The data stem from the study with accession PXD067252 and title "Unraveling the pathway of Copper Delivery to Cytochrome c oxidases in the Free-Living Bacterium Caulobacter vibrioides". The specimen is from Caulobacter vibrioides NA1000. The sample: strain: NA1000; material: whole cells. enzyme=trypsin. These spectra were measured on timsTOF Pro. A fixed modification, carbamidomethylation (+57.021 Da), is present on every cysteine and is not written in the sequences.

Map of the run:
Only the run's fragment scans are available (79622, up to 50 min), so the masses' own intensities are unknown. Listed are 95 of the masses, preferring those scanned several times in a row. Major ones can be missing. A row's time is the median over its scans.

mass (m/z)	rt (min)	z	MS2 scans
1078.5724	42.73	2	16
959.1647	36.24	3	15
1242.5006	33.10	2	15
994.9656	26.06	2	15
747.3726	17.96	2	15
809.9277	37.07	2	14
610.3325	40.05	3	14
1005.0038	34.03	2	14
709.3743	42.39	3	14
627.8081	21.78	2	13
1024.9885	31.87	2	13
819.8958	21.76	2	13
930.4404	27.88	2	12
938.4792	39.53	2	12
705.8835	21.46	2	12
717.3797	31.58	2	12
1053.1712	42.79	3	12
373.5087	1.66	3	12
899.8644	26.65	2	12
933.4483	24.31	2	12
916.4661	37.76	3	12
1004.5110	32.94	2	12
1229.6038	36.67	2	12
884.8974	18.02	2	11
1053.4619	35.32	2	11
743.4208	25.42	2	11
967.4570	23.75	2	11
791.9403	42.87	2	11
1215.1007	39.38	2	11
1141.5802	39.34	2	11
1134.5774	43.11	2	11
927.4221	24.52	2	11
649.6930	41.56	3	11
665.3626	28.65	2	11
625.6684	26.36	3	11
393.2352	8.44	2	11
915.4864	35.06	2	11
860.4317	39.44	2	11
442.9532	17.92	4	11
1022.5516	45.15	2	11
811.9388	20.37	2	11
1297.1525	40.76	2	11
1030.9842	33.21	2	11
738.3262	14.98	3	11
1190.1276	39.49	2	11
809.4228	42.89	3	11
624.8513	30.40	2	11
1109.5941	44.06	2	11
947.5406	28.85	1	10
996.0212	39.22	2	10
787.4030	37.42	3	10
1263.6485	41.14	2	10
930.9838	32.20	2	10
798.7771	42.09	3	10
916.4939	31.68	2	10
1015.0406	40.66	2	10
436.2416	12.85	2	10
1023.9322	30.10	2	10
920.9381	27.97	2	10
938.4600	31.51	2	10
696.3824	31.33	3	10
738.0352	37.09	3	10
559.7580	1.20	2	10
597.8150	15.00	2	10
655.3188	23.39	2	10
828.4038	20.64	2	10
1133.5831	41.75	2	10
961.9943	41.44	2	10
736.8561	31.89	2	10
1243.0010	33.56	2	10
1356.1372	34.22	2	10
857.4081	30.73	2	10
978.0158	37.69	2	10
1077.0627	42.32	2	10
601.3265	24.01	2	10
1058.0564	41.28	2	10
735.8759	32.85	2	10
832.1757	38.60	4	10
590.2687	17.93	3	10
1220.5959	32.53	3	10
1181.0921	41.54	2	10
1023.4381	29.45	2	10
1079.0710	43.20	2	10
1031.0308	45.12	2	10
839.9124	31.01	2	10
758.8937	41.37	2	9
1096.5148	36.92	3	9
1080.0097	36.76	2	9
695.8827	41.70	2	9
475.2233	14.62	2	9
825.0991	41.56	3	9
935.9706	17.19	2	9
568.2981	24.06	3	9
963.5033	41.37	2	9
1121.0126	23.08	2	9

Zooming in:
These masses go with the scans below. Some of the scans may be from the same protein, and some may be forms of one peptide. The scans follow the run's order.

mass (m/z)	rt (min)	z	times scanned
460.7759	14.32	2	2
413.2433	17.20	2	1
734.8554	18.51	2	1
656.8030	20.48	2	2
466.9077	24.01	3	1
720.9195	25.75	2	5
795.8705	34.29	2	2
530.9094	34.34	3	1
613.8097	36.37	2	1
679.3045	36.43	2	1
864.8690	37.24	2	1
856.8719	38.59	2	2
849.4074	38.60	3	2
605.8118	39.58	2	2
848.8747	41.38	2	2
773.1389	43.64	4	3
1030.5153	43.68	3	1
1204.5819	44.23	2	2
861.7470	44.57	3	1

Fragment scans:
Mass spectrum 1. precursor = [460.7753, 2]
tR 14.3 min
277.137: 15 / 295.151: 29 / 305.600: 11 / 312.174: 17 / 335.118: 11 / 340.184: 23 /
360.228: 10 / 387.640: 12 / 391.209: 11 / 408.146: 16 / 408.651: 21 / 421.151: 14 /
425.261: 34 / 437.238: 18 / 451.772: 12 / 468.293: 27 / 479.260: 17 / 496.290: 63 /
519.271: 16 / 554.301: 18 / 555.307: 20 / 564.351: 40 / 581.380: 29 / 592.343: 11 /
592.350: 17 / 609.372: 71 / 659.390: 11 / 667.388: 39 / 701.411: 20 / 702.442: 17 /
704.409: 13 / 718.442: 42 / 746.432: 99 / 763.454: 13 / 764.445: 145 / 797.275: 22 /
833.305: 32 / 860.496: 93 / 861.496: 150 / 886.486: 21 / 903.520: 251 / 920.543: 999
Peptide: RPIEIHR [confident]
Source protein: Uncharacterized protein (CCNA_01480, A0A0H3C815)
Fragment annotation:
y2	312.174
y3	425.261
y4	554.301
y5	667.388
y6	764.445
b4	496.290
b5	609.372
b6	746.432
y2-NH3	295.151
b4-NH3	479.260
b5-NH3	592.343
a4	468.293
a5	581.380
precursor-H2O++	451.772
precursor	920.543
internal-PIE	340.184

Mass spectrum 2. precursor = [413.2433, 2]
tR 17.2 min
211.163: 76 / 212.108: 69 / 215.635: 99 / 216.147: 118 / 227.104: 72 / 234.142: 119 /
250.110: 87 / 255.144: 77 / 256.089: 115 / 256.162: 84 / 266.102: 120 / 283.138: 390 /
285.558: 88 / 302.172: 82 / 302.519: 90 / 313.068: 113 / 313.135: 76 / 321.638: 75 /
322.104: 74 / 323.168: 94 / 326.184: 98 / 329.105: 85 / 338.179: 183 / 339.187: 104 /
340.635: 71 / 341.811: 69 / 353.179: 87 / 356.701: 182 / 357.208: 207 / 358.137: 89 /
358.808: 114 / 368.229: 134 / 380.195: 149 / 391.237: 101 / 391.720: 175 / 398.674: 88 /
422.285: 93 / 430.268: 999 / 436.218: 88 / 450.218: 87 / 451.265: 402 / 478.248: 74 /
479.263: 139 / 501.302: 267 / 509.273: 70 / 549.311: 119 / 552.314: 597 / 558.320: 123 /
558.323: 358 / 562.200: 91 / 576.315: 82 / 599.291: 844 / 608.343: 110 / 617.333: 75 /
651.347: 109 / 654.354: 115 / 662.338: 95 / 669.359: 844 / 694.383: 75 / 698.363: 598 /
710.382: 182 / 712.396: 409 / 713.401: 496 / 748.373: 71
Peptide: LAT(-h2o)GAPVSK [fairly confident]
Source protein: Corrinoid adenosyltransferase (CCNA_00766, A0A0H3C685)
Fragment annotation:
y2	234.142
y4	430.268
y4++	215.635
y5	501.302
y6	558.323
y8	712.396
y8++	356.701
y8-H2O	694.383
internal-AT(-h2o)GA	283.138

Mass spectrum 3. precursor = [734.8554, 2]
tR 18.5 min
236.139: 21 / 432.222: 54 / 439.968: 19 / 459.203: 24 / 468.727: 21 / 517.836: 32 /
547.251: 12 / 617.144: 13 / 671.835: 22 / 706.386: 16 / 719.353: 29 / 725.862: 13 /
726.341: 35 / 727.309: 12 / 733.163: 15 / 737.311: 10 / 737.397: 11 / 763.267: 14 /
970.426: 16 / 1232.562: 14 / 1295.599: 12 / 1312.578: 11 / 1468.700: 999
Peptide: RLTEAYTSDAADR [fairly confident]
Source protein: Patatin family phospholipase domain protein (CCNA_02996, A0A0H3CAH3)
Fragment annotation:
y4	432.222
y5	547.251
y12	1312.578
y12-NH3	1295.599
precursor-H2O++	725.862
precursor-NH3++	726.341
precursor	1468.700

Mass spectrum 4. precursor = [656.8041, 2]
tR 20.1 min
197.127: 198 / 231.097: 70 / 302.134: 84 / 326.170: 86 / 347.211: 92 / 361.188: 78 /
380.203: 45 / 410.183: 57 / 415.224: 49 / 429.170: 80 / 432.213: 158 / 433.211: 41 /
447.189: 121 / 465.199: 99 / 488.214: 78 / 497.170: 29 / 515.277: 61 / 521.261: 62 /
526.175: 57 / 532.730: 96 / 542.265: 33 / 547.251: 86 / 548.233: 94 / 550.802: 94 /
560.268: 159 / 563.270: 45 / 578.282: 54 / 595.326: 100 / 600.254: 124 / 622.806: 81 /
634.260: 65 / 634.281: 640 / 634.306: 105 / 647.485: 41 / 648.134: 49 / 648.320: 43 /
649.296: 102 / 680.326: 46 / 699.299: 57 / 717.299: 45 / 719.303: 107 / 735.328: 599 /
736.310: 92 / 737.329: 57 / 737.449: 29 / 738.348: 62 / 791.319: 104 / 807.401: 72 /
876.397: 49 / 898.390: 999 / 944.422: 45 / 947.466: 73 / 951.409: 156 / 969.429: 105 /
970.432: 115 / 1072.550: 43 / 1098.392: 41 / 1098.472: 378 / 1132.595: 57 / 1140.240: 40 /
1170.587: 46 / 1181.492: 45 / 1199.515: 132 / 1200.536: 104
Peptide: LTEAYTSDAADR [confident]
Source protein: Patatin family phospholipase domain protein (CCNA_02996, A0A0H3CAH3)
Fragment annotation:
y3	361.188
y4	432.213
y5	547.251
y6	634.281
y7	735.328
y8	898.390
y9	969.429
y10	1098.472
y11	1199.515
y11++	600.254
b4	415.224
b5	578.282
y9-H2O	951.409
y11-H2O	1181.492
b2-H2O	197.127
b3-H2O	326.170
b5-H2O	560.268
internal-TE	231.097
internal-TEA	302.134
internal-TEAY	465.199
y9 13C	970.432

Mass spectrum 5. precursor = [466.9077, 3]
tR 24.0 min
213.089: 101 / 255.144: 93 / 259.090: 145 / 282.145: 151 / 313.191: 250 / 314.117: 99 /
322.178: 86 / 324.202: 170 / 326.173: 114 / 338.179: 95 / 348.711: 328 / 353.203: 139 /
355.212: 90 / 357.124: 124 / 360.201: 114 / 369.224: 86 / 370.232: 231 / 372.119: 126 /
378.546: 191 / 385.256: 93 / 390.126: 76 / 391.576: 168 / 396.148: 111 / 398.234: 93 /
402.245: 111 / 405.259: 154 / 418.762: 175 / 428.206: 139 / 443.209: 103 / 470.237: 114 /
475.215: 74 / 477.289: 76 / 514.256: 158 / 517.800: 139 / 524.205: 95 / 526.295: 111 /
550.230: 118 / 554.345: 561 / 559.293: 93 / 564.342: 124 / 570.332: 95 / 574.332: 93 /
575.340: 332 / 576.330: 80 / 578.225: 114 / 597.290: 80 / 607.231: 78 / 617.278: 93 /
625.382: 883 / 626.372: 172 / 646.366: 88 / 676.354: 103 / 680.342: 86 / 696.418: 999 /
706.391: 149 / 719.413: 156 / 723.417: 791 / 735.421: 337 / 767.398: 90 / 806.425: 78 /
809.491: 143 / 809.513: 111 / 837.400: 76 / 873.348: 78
Peptide: EAMEEIAAGKPPR [fairly confident]
Source protein: Phytoene/squalene synthase family protein (CCNA_02066, A0A0H3CB12)
Fragment annotation:
y3	369.224
y5	554.345
y6	625.382
y6++	313.191
y7	696.418
y7++	348.711
y8	809.491
y8++	405.259
y2-NH3	255.144
b3-H2O	314.117

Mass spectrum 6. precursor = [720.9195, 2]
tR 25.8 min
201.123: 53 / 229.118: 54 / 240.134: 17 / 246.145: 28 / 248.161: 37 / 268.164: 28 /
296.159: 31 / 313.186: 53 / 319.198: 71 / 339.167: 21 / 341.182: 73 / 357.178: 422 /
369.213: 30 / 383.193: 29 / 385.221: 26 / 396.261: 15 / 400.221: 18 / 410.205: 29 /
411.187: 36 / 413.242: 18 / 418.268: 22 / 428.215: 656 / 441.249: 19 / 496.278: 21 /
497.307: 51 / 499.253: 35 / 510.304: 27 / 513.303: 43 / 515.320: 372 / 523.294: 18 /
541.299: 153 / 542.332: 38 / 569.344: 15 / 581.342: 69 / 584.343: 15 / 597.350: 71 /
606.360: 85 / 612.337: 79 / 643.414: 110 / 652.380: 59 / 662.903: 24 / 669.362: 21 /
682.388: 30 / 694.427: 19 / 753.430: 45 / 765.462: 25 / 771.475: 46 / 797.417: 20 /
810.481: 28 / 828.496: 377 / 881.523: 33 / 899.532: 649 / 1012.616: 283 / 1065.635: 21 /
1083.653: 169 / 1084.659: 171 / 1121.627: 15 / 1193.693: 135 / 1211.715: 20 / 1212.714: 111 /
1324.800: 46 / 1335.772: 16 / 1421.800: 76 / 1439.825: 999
Peptide: DLQAIAGQKPVATK at M+1 [fairly confident]
Source protein: Large ribosomal subunit protein uL5 (rplE, B8H4E6)
Fragment annotation:
y2	248.161
y3	319.198
y4	418.268
y5	515.320
y6	643.414
y7	771.475
y8	828.496
y9	899.532
y10	1012.616
y11	1083.653
y11++	542.332
y12	1211.715
y12++	606.360
y13	1324.800
y13++	662.903
b2	229.118
b3	357.178
b4	428.215
b5	541.299
b6	612.337
b7	669.362
b8	797.417
b11	1121.627
y5-H2O	497.307
y8-H2O	810.481
y9-H2O	881.523
y11-H2O	1065.635
y12-H2O	1193.693
y12-H2O++	597.350
b3-H2O	339.167
b4-H2O	410.205
b4-NH3	411.187
b5-H2O	523.294
a2	201.123
a4	400.221
a5	513.303
a6	584.343
precursor	1439.825
internal-PVA	268.164
internal-LQA	313.186
internal-PVAT	369.213
internal-AGQK	385.221
internal-KPVA	396.261
y11 13C	1084.659
y12 13C	1212.714

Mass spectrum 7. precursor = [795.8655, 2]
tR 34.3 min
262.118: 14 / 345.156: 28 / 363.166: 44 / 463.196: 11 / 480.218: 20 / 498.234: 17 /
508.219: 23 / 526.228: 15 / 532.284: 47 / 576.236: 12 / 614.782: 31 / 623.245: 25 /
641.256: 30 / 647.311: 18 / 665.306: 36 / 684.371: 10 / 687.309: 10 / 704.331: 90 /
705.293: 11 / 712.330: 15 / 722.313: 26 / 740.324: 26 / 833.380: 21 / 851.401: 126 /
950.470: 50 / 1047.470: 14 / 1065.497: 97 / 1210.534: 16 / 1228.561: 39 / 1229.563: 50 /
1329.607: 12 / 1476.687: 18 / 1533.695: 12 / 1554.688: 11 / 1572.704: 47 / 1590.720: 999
Peptide: GGFTYDVFGDRNDK [confident]
Source protein: OAR protein (CCNA_00974, A0A0H3C6X0)
Fragment annotation:
y4	532.284
y5	647.311
y6	704.331
y7	851.401
y8	950.470
y9	1065.497
y10	1228.561
y10++	614.782
y12	1476.687
y13	1533.695
b3	262.118
b4	363.166
b5	526.228
b6	641.256
b7	740.324
y6-NH3	687.309
b4-H2O	345.156
b5-H2O	508.219
b6-H2O	623.245
b7-H2O	722.313
a5	498.234
a7	712.330
precursor	1590.720
y10 13C	1229.563

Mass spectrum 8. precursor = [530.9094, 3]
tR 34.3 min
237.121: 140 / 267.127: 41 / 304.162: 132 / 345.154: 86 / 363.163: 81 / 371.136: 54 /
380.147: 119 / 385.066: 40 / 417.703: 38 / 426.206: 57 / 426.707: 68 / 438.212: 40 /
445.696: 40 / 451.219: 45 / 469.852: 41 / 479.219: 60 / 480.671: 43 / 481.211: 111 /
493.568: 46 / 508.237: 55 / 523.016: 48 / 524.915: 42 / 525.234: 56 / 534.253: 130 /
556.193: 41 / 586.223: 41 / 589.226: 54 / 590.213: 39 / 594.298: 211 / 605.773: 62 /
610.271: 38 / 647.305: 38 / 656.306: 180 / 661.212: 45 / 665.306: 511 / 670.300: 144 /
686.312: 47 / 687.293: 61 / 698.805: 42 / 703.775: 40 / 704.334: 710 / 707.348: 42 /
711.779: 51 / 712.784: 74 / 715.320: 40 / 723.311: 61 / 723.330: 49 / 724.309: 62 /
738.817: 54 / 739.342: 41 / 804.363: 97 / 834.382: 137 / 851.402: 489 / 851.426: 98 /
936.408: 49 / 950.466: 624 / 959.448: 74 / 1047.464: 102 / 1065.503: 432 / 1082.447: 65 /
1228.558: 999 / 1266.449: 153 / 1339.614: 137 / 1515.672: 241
The same neutral mass as scan 7, in a different charge state and at about the same time. Recurring here: that scan's b4, y5, y6, y7, y8, y9 and y10.
Peptide: GGFTYDVFGDRNDK [confident]
Source protein: OAR protein (CCNA_00974, A0A0H3C6X0)
Fragment annotation:
y5	647.305
y6	704.334
y7	851.402
y7++	426.206
y8	950.466
y9	1065.503
y10	1228.558
b4	363.163
b12++	665.306
y6-H2O	686.312
y6-NH3	687.293
y7-NH3	834.382
y10-H2O++	605.773
y11-H2O++	656.306
y13-H2O	1515.672
b4-H2O	345.154
precursor-H2O+++	524.915
precursor-NH3+++	525.234
internal-TYD	380.147

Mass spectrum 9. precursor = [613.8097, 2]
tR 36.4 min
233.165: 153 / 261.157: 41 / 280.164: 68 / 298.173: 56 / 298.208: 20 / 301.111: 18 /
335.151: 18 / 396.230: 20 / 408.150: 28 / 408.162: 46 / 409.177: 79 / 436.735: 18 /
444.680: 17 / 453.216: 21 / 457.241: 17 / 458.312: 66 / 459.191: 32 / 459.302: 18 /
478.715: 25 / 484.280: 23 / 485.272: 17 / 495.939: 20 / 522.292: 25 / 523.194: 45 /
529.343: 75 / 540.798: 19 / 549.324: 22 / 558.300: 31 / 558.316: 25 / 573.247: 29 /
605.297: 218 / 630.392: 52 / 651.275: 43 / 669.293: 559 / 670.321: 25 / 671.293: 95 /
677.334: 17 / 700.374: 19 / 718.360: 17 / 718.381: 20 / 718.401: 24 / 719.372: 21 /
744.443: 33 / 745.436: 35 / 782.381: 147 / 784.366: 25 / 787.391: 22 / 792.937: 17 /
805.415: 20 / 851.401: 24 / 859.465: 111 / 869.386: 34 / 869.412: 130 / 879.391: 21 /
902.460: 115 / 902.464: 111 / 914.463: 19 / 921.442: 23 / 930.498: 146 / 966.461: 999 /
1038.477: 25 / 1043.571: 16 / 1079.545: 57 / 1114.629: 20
Peptide: FIPSLPYM(ox)DK [confident]
Source protein: OAR protein (CCNA_00974, A0A0H3C6X0)
Fragment annotation:
y3	409.177
y5	669.293
y5++	335.151
y6	782.381
y7	869.412
y8	966.461
y9	1079.545
b2	261.157
y5-H2O	651.275
y6-CH4SO	718.381
y7-CH4SO	805.415
y7-H2O	851.401
y8-CH4SO	902.464
a2	233.165
precursor-NH3++	605.297
internal-PYM(ox)	408.162

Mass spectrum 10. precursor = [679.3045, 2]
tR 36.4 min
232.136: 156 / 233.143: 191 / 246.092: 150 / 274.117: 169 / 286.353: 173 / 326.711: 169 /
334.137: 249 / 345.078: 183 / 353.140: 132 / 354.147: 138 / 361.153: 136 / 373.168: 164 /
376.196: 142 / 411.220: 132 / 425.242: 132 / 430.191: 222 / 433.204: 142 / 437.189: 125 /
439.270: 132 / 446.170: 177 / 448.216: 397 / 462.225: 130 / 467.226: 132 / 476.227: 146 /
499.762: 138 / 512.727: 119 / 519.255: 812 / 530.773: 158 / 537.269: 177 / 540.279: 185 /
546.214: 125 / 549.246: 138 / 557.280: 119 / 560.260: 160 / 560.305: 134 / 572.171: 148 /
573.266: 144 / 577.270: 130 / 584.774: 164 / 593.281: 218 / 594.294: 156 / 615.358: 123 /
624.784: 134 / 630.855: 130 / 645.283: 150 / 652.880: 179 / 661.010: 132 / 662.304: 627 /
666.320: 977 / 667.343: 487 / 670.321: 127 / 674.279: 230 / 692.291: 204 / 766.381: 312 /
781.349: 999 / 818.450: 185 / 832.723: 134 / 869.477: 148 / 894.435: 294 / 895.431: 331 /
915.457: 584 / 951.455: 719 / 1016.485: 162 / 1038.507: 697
Peptide: GDFSGLDFASEGR [confident]
Source protein: Patatin family phospholipase domain protein (CCNA_02996, A0A0H3CAH3)
Fragment annotation:
y4	448.216
y5	519.255
y6	666.320
y7	781.349
y8	894.435
y9	951.455
y9++	476.227
y11++	593.281
b7	692.291
y9-H2O++	467.226
y11-NH3++	584.774
b5-H2O	446.170
b7-H2O	674.279
y8 13C	895.431

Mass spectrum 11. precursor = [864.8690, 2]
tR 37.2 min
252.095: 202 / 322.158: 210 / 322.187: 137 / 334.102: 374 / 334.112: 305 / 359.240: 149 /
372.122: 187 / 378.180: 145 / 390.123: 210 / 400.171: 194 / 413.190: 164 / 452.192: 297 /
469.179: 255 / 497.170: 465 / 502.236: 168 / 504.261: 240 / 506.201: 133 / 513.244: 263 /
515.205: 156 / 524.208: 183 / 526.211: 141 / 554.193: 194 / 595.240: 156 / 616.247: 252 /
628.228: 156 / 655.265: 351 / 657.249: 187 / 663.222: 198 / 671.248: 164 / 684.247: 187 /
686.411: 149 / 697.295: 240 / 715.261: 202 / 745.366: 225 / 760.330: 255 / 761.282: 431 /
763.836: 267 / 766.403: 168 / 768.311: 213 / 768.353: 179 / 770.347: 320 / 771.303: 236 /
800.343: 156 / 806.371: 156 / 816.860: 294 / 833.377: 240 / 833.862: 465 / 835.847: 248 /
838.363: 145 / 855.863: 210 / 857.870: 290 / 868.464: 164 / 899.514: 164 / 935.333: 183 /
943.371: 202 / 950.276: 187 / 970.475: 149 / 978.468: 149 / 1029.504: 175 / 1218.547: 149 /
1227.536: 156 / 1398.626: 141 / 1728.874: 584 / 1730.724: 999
Peptide: M(ox)GEYTYSLLMM(ox)DSR [leaning]; alternatively M(ox)GEYTYSLLM(ox)MDSR [doubtful]
Source protein: Uncharacterized protein (CCNA_01480, A0A0H3C815)
Fragment annotation under the best match:
y4	524.208
y5	655.265
y6	768.353
b3	334.102
b4	497.170
b6	761.282
y4-H2O	506.201
b8-H2O	943.371
precursor-H2O++	855.863

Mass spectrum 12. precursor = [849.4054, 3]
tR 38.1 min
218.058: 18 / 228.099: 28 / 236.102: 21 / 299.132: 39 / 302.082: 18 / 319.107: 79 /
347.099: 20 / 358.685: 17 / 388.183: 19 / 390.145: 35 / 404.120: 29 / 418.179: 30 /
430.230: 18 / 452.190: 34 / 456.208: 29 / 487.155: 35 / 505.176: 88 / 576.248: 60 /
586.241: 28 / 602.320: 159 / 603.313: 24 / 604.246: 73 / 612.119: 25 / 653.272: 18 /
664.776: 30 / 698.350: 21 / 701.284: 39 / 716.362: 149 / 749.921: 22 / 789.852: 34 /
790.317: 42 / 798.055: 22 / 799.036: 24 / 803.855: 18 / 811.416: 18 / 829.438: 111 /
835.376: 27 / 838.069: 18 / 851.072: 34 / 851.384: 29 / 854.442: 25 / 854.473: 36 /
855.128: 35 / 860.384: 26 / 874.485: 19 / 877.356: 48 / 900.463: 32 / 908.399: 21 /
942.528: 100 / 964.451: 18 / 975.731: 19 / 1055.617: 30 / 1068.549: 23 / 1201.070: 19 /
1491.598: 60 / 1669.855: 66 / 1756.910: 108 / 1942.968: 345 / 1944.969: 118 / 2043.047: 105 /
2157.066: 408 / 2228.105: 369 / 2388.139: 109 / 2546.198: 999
Peptide: TGCADVWSGEHQYLIINPGSDVK [confident]
Source protein: OAR protein (CCNA_00974, A0A0H3C6X0)
Fragment annotation:
y6	602.320
y7	716.362
y7++	358.685
y8	829.438
y9	942.528
y10	1055.617
y15	1669.855
y16	1756.910
y17	1942.968
y19	2157.066
y20	2228.105
y21	2388.139
b3	319.107
b4	390.145
b5	505.176
b6	604.246
b7	790.317
b8	877.356
b12++	664.776
b13	1491.598
y4-H2O	430.230
y7-H2O	698.350
b5-H2O	487.155
b17-NH3++	964.451
a6	576.248
precursor	2546.198
internal-GEHQ	452.190
internal-PGSDV	456.208

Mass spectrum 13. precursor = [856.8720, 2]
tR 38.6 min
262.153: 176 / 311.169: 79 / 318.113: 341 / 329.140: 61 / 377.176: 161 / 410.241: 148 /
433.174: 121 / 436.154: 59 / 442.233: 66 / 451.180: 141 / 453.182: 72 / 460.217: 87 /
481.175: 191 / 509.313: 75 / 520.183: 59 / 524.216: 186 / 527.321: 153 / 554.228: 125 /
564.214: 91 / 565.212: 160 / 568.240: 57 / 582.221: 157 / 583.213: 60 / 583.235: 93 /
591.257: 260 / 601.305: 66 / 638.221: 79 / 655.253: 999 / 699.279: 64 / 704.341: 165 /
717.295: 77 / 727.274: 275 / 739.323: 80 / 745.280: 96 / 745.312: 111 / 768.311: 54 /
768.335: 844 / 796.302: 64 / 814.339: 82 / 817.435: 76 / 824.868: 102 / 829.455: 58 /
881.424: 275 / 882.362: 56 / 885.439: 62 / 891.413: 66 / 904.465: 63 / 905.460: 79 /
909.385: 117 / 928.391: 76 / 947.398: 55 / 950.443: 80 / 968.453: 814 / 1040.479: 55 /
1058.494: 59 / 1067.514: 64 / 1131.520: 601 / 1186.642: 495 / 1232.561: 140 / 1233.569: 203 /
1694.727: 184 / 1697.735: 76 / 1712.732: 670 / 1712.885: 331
Peptide: MGEYTYSLLMM(ox)DSR [fairly confident]
Source protein: Uncharacterized protein (CCNA_01480, A0A0H3C815)
Fragment annotation:
y2	262.153
y3	377.176
y4	524.216
y5	655.253
y6	768.335
y7	881.424
y8	968.453
y9	1131.520
y10	1232.561
b3	318.113
b4	481.175
b5	582.221
b6	745.280
b9	1058.494
y4-CH4SO	460.217
y5-CH4SO	591.257
y5-NH3	638.221
y6-CH4SO	704.341
y8-H2O	950.443
y9-CH4SO	1067.514
b5-H2O	564.214
b6-H2O	727.274
b9-H2O	1040.479
a4	453.182
a5	554.228
a6	717.295
precursor-CH4SO++	824.868
precursor	1712.732
internal-GEYT	451.180
y10 13C	1233.569

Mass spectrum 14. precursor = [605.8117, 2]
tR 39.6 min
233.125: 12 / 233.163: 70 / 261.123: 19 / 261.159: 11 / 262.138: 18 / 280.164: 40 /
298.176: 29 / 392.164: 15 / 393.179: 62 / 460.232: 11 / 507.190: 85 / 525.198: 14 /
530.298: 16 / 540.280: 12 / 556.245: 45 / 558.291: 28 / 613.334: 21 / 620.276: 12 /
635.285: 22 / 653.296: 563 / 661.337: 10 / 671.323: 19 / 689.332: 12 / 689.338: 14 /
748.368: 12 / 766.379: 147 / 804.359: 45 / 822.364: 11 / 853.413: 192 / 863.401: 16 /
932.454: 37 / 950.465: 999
Against scan 9, this peptide measures about 16.00 Da lighter. The peaks in common include scan 9's b2. Moved by the same mass: scan 9's y3 to 393.179, y5 to 653.296, y6 to 766.379, y7 to 853.413, y8 to 950.465.
Peptide: FIPSLPYMDK [confident]
Source protein: OAR protein (CCNA_00974, A0A0H3C6X0)
Fragment annotation:
y2	262.138
y3	393.179
y4	556.245
y5	653.296
y6	766.379
y7	853.413
y8	950.465
b2	261.159
y5-H2O	635.285
y6-H2O	748.368
y8-H2O	932.454
a2	233.163
internal-PY	261.123
internal-IPS-H2O	280.164
internal-IPS	298.176
internal-PYM	392.164
internal-PYMD	507.190
internal-PSLPY	558.291
internal-PSLPYM	689.332

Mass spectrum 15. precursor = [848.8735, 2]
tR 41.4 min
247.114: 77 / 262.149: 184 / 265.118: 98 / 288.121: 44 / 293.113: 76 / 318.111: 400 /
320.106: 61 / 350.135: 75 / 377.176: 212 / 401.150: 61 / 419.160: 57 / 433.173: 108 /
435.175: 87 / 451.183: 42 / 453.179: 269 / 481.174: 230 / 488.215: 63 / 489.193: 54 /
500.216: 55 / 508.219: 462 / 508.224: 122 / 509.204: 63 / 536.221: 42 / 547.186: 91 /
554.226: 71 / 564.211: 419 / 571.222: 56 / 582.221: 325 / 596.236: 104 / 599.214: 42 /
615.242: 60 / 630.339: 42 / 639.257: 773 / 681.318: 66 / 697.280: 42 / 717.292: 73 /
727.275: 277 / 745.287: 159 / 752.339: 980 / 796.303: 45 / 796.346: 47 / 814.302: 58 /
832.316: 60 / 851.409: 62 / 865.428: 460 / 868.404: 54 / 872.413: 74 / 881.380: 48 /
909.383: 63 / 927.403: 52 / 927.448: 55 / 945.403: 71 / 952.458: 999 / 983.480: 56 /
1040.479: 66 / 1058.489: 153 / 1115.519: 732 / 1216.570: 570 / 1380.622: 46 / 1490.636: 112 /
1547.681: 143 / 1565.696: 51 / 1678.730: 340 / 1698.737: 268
Against scan 13, the neutral mass is about 16.00 Da lighter. Recurring here: scan 13's b3, b4, b5, b6, b9, y2 and y3. Moved by the same mass: that scan's y4 to 508.219, y5 to 639.257, y6 to 752.339, y7 to 865.428, y8 to 952.458.
Peptide: MGEYTYSLLMMDSR [confident]
Source protein: Uncharacterized protein (CCNA_01480, A0A0H3C815)
Fragment annotation:
y2	262.149
y3	377.176
y4	508.219
y5	639.257
y6	752.339
y7	865.428
y8	952.458
y9	1115.519
y10	1216.570
y13	1565.696
b3	318.111
b4	481.174
b5	582.221
b6	745.287
b7	832.316
b8	945.403
b9	1058.489
y11-H2O++	681.318
y13-H2O	1547.681
b5-H2O	564.211
b6-H2O	727.275
b7-H2O	814.302
b9-H2O	1040.479
a4	453.179
a5	554.226
a6	717.292
internal-YT	265.118
internal-EY	293.113
internal-GEY	350.135
internal-GEYT	451.183

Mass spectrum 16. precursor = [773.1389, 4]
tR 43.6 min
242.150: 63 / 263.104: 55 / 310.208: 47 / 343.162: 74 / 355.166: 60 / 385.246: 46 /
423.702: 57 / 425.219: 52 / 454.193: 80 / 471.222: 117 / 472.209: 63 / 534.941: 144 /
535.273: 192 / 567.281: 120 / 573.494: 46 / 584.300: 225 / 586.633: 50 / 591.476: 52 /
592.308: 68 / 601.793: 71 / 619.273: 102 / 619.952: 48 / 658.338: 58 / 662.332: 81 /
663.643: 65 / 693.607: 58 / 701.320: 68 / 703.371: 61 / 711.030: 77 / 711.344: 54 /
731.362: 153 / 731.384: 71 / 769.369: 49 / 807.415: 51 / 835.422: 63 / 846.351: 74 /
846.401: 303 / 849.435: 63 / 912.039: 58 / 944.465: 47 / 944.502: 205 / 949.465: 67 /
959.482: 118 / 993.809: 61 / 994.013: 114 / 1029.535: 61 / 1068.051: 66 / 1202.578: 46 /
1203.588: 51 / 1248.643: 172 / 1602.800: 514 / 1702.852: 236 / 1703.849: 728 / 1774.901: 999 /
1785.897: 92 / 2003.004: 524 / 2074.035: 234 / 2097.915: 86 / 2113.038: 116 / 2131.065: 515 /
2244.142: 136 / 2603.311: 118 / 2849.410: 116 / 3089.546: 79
Peptide: IQNDLFDLGADLATPEQHGKPEWEPLR [confident]
Source protein: Corrinoid adenosyltransferase (CCNA_00766, A0A0H3C685)
Fragment annotation:
y10	1248.643
y13	1602.800
y13+++	534.941
y14	1703.849
y15	1774.901
y15+++	592.308
y16++	944.502
y17	2003.004
y18	2074.035
y19	2131.065
y19+++	711.030
y20	2244.142
b2	242.150
b4	471.222
b5	584.300
b6	731.362
b7	846.401
b8	959.482
b11	1202.578
y19-H2O	2113.038
b4-NH3	454.193
b5-NH3	567.281
precursor	3089.546
internal-FD	263.104
internal-NDL	343.162
y13+++ 13C	535.273
b11 13C	1203.588

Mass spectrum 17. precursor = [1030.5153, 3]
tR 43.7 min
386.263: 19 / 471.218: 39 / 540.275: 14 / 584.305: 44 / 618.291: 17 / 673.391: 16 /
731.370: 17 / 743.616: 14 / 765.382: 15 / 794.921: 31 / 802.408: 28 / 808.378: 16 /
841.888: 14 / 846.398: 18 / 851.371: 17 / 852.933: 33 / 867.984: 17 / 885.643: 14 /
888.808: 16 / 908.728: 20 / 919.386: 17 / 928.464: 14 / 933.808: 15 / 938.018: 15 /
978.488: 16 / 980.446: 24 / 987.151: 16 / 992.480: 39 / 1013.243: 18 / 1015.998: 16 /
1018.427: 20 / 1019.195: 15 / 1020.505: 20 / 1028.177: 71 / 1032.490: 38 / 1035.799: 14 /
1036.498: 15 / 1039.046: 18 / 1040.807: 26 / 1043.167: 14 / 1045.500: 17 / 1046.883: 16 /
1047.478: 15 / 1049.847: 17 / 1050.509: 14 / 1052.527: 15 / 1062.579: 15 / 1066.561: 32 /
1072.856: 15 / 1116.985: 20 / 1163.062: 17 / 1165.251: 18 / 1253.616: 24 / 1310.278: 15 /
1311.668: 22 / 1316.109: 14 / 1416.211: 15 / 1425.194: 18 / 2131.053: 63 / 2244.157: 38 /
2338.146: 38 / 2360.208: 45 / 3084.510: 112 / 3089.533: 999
Same neutral mass as scan 16, in a different charge state and at about the same time. The peaks in common include scan 16's b4, b5, b6, b7, y19 and y20.
Peptide: IQNDLFDLGADLATPEQHGKPEWEPLR [tentative]
Source protein: Corrinoid adenosyltransferase (CCNA_00766, A0A0H3C685), if the peptide is right
Fragment annotation:
y19	2131.053
y20	2244.157
y22++	1253.616
b4	471.218
b5	584.305
b6	731.370
b7	846.398
precursor	3089.533

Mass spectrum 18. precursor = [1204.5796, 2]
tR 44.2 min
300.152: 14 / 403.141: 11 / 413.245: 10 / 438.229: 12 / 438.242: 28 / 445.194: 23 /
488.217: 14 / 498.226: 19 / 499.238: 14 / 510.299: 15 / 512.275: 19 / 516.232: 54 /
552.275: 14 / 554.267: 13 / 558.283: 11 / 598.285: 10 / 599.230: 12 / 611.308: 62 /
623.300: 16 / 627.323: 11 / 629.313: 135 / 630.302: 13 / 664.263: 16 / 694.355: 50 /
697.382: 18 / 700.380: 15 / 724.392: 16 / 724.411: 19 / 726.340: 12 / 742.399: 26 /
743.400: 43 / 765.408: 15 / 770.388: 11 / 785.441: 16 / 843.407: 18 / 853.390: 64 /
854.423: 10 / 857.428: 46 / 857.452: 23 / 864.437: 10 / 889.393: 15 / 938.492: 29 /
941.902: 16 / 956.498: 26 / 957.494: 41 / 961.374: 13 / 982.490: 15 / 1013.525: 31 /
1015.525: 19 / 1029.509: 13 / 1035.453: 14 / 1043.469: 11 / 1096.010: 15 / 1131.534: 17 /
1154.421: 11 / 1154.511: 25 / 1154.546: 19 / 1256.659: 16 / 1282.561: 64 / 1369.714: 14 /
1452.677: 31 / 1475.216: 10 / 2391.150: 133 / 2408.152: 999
Peptide: ISEDALLDVGIQNWCAANGYAK [confident]
Source protein: OAR protein (CCNA_00974, A0A0H3C6X0)
Fragment annotation:
y4	438.229
y5	552.275
y7	694.355
y10	1154.511
y11	1282.561
y13	1452.677
y18++	982.490
b4	445.194
b5	516.232
b6	629.313
b7	742.399
b8	857.428
b9	956.498
b10	1013.525
y20-NH3++	1096.010
b5-H2O	498.226
b6-H2O	611.308
b7-H2O	724.392
b9-H2O	938.492
precursor	2408.152

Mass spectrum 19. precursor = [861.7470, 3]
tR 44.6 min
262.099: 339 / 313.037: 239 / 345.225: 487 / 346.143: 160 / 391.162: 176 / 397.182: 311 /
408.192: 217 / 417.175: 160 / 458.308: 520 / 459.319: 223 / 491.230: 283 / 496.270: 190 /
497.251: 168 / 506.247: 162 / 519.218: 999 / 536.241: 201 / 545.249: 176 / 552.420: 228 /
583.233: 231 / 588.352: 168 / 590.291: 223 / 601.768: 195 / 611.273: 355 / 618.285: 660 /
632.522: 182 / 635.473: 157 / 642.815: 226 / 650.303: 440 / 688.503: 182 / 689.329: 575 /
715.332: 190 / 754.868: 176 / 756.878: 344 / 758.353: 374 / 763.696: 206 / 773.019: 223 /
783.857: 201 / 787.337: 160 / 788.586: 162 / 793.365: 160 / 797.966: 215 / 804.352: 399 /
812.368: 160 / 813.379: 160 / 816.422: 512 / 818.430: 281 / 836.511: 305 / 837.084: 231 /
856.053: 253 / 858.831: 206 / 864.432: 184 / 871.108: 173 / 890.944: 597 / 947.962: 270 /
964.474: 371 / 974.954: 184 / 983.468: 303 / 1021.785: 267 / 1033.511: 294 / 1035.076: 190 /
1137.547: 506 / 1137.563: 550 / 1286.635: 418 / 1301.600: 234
Peptide: DQFQVADPNGQVFSSFDNEIGLR [fairly confident]
Source protein: OAR protein (CCNA_00974, A0A0H3C6X0)
Fragment annotation:
y3	345.225
y4	458.308
y7	816.422
y10	1137.547
y11++	642.815
y17++	947.962
y18++	983.468
b3	391.162
b4	519.218
b5	618.285
b6	689.329
b7	804.352
y18-NH3++	974.954
b7-NH3	787.337
a5	590.291
internal-PNGQ	397.182

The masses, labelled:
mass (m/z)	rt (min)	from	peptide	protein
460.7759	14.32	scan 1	RPIEIHR	Uncharacterized protein (A0A0H3C815)
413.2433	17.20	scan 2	LAT(-h2o)GAPVSK	Corrinoid adenosyltransferase (A0A0H3C685)
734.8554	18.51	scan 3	RLTEAYTSDAADR	Patatin family phospholipase domain protein (A0A0H3CAH3)
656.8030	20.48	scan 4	LTEAYTSDAADR	Patatin family phospholipase domain protein (A0A0H3CAH3)
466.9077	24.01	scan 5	EAMEEIAAGKPPR	Phytoene/squalene synthase family protein (A0A0H3CB12)
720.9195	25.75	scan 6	DLQAIAGQKPVATK at M+1	rplE
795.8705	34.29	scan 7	GGFTYDVFGDRNDK	OAR protein (A0A0H3C6X0)
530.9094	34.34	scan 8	GGFTYDVFGDRNDK	OAR protein (A0A0H3C6X0)
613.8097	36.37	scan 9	FIPSLPYM(ox)DK	OAR protein (A0A0H3C6X0)
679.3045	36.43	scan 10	GDFSGLDFASEGR	Patatin family phospholipase domain protein (A0A0H3CAH3)
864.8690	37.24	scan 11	M(ox)GEYTYSLLMM(ox)DSR (site uncertain)	Uncharacterized protein (A0A0H3C815)
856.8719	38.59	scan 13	MGEYTYSLLMM(ox)DSR	Uncharacterized protein (A0A0H3C815)
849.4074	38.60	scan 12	TGCADVWSGEHQYLIINPGSDVK	OAR protein (A0A0H3C6X0)
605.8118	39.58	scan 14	FIPSLPYMDK	OAR protein (A0A0H3C6X0)
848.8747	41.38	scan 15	MGEYTYSLLMMDSR	Uncharacterized protein (A0A0H3C815)
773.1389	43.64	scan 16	IQNDLFDLGADLATPEQHGKPEWEPLR	Corrinoid adenosyltransferase (A0A0H3C685)
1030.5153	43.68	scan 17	IQNDLFDLGADLATPEQHGKPEWEPLR (uncertain)	Corrinoid adenosyltransferase (A0A0H3C685), if the peptide is right
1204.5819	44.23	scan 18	ISEDALLDVGIQNWCAANGYAK	OAR protein (A0A0H3C6X0)
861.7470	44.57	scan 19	DQFQVADPNGQVFSSFDNEIGLR	OAR protein (A0A0H3C6X0)

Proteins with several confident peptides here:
- Scans 1, 11, 13 and 15: 2 peptides of Uncharacterized protein (CCNA_01480, A0A0H3C815). These scans cover residues 62-68 and 104-117 of its 135 residues.
- Scans 2 and 16: 2 peptides of Corrinoid adenosyltransferase (CCNA_00766, A0A0H3C685). These scans cover residues 19-27 and 65-91 of its 192 residues. Scan 17 may belong here too.
- Scans 3, 4 and 10: 3 peptides of Patatin family phospholipase domain protein (CCNA_02996, A0A0H3CAH3). These scans cover residues 125-137 and 344-356 of its 397 residues.
- Scans 7, 8, 9, 12, 14, 18 and 19: 5 peptides of OAR protein (CCNA_00974, A0A0H3C6X0). These scans cover residues 575-611, 745-766, 772-794 and 988-997 of its 1055 residues.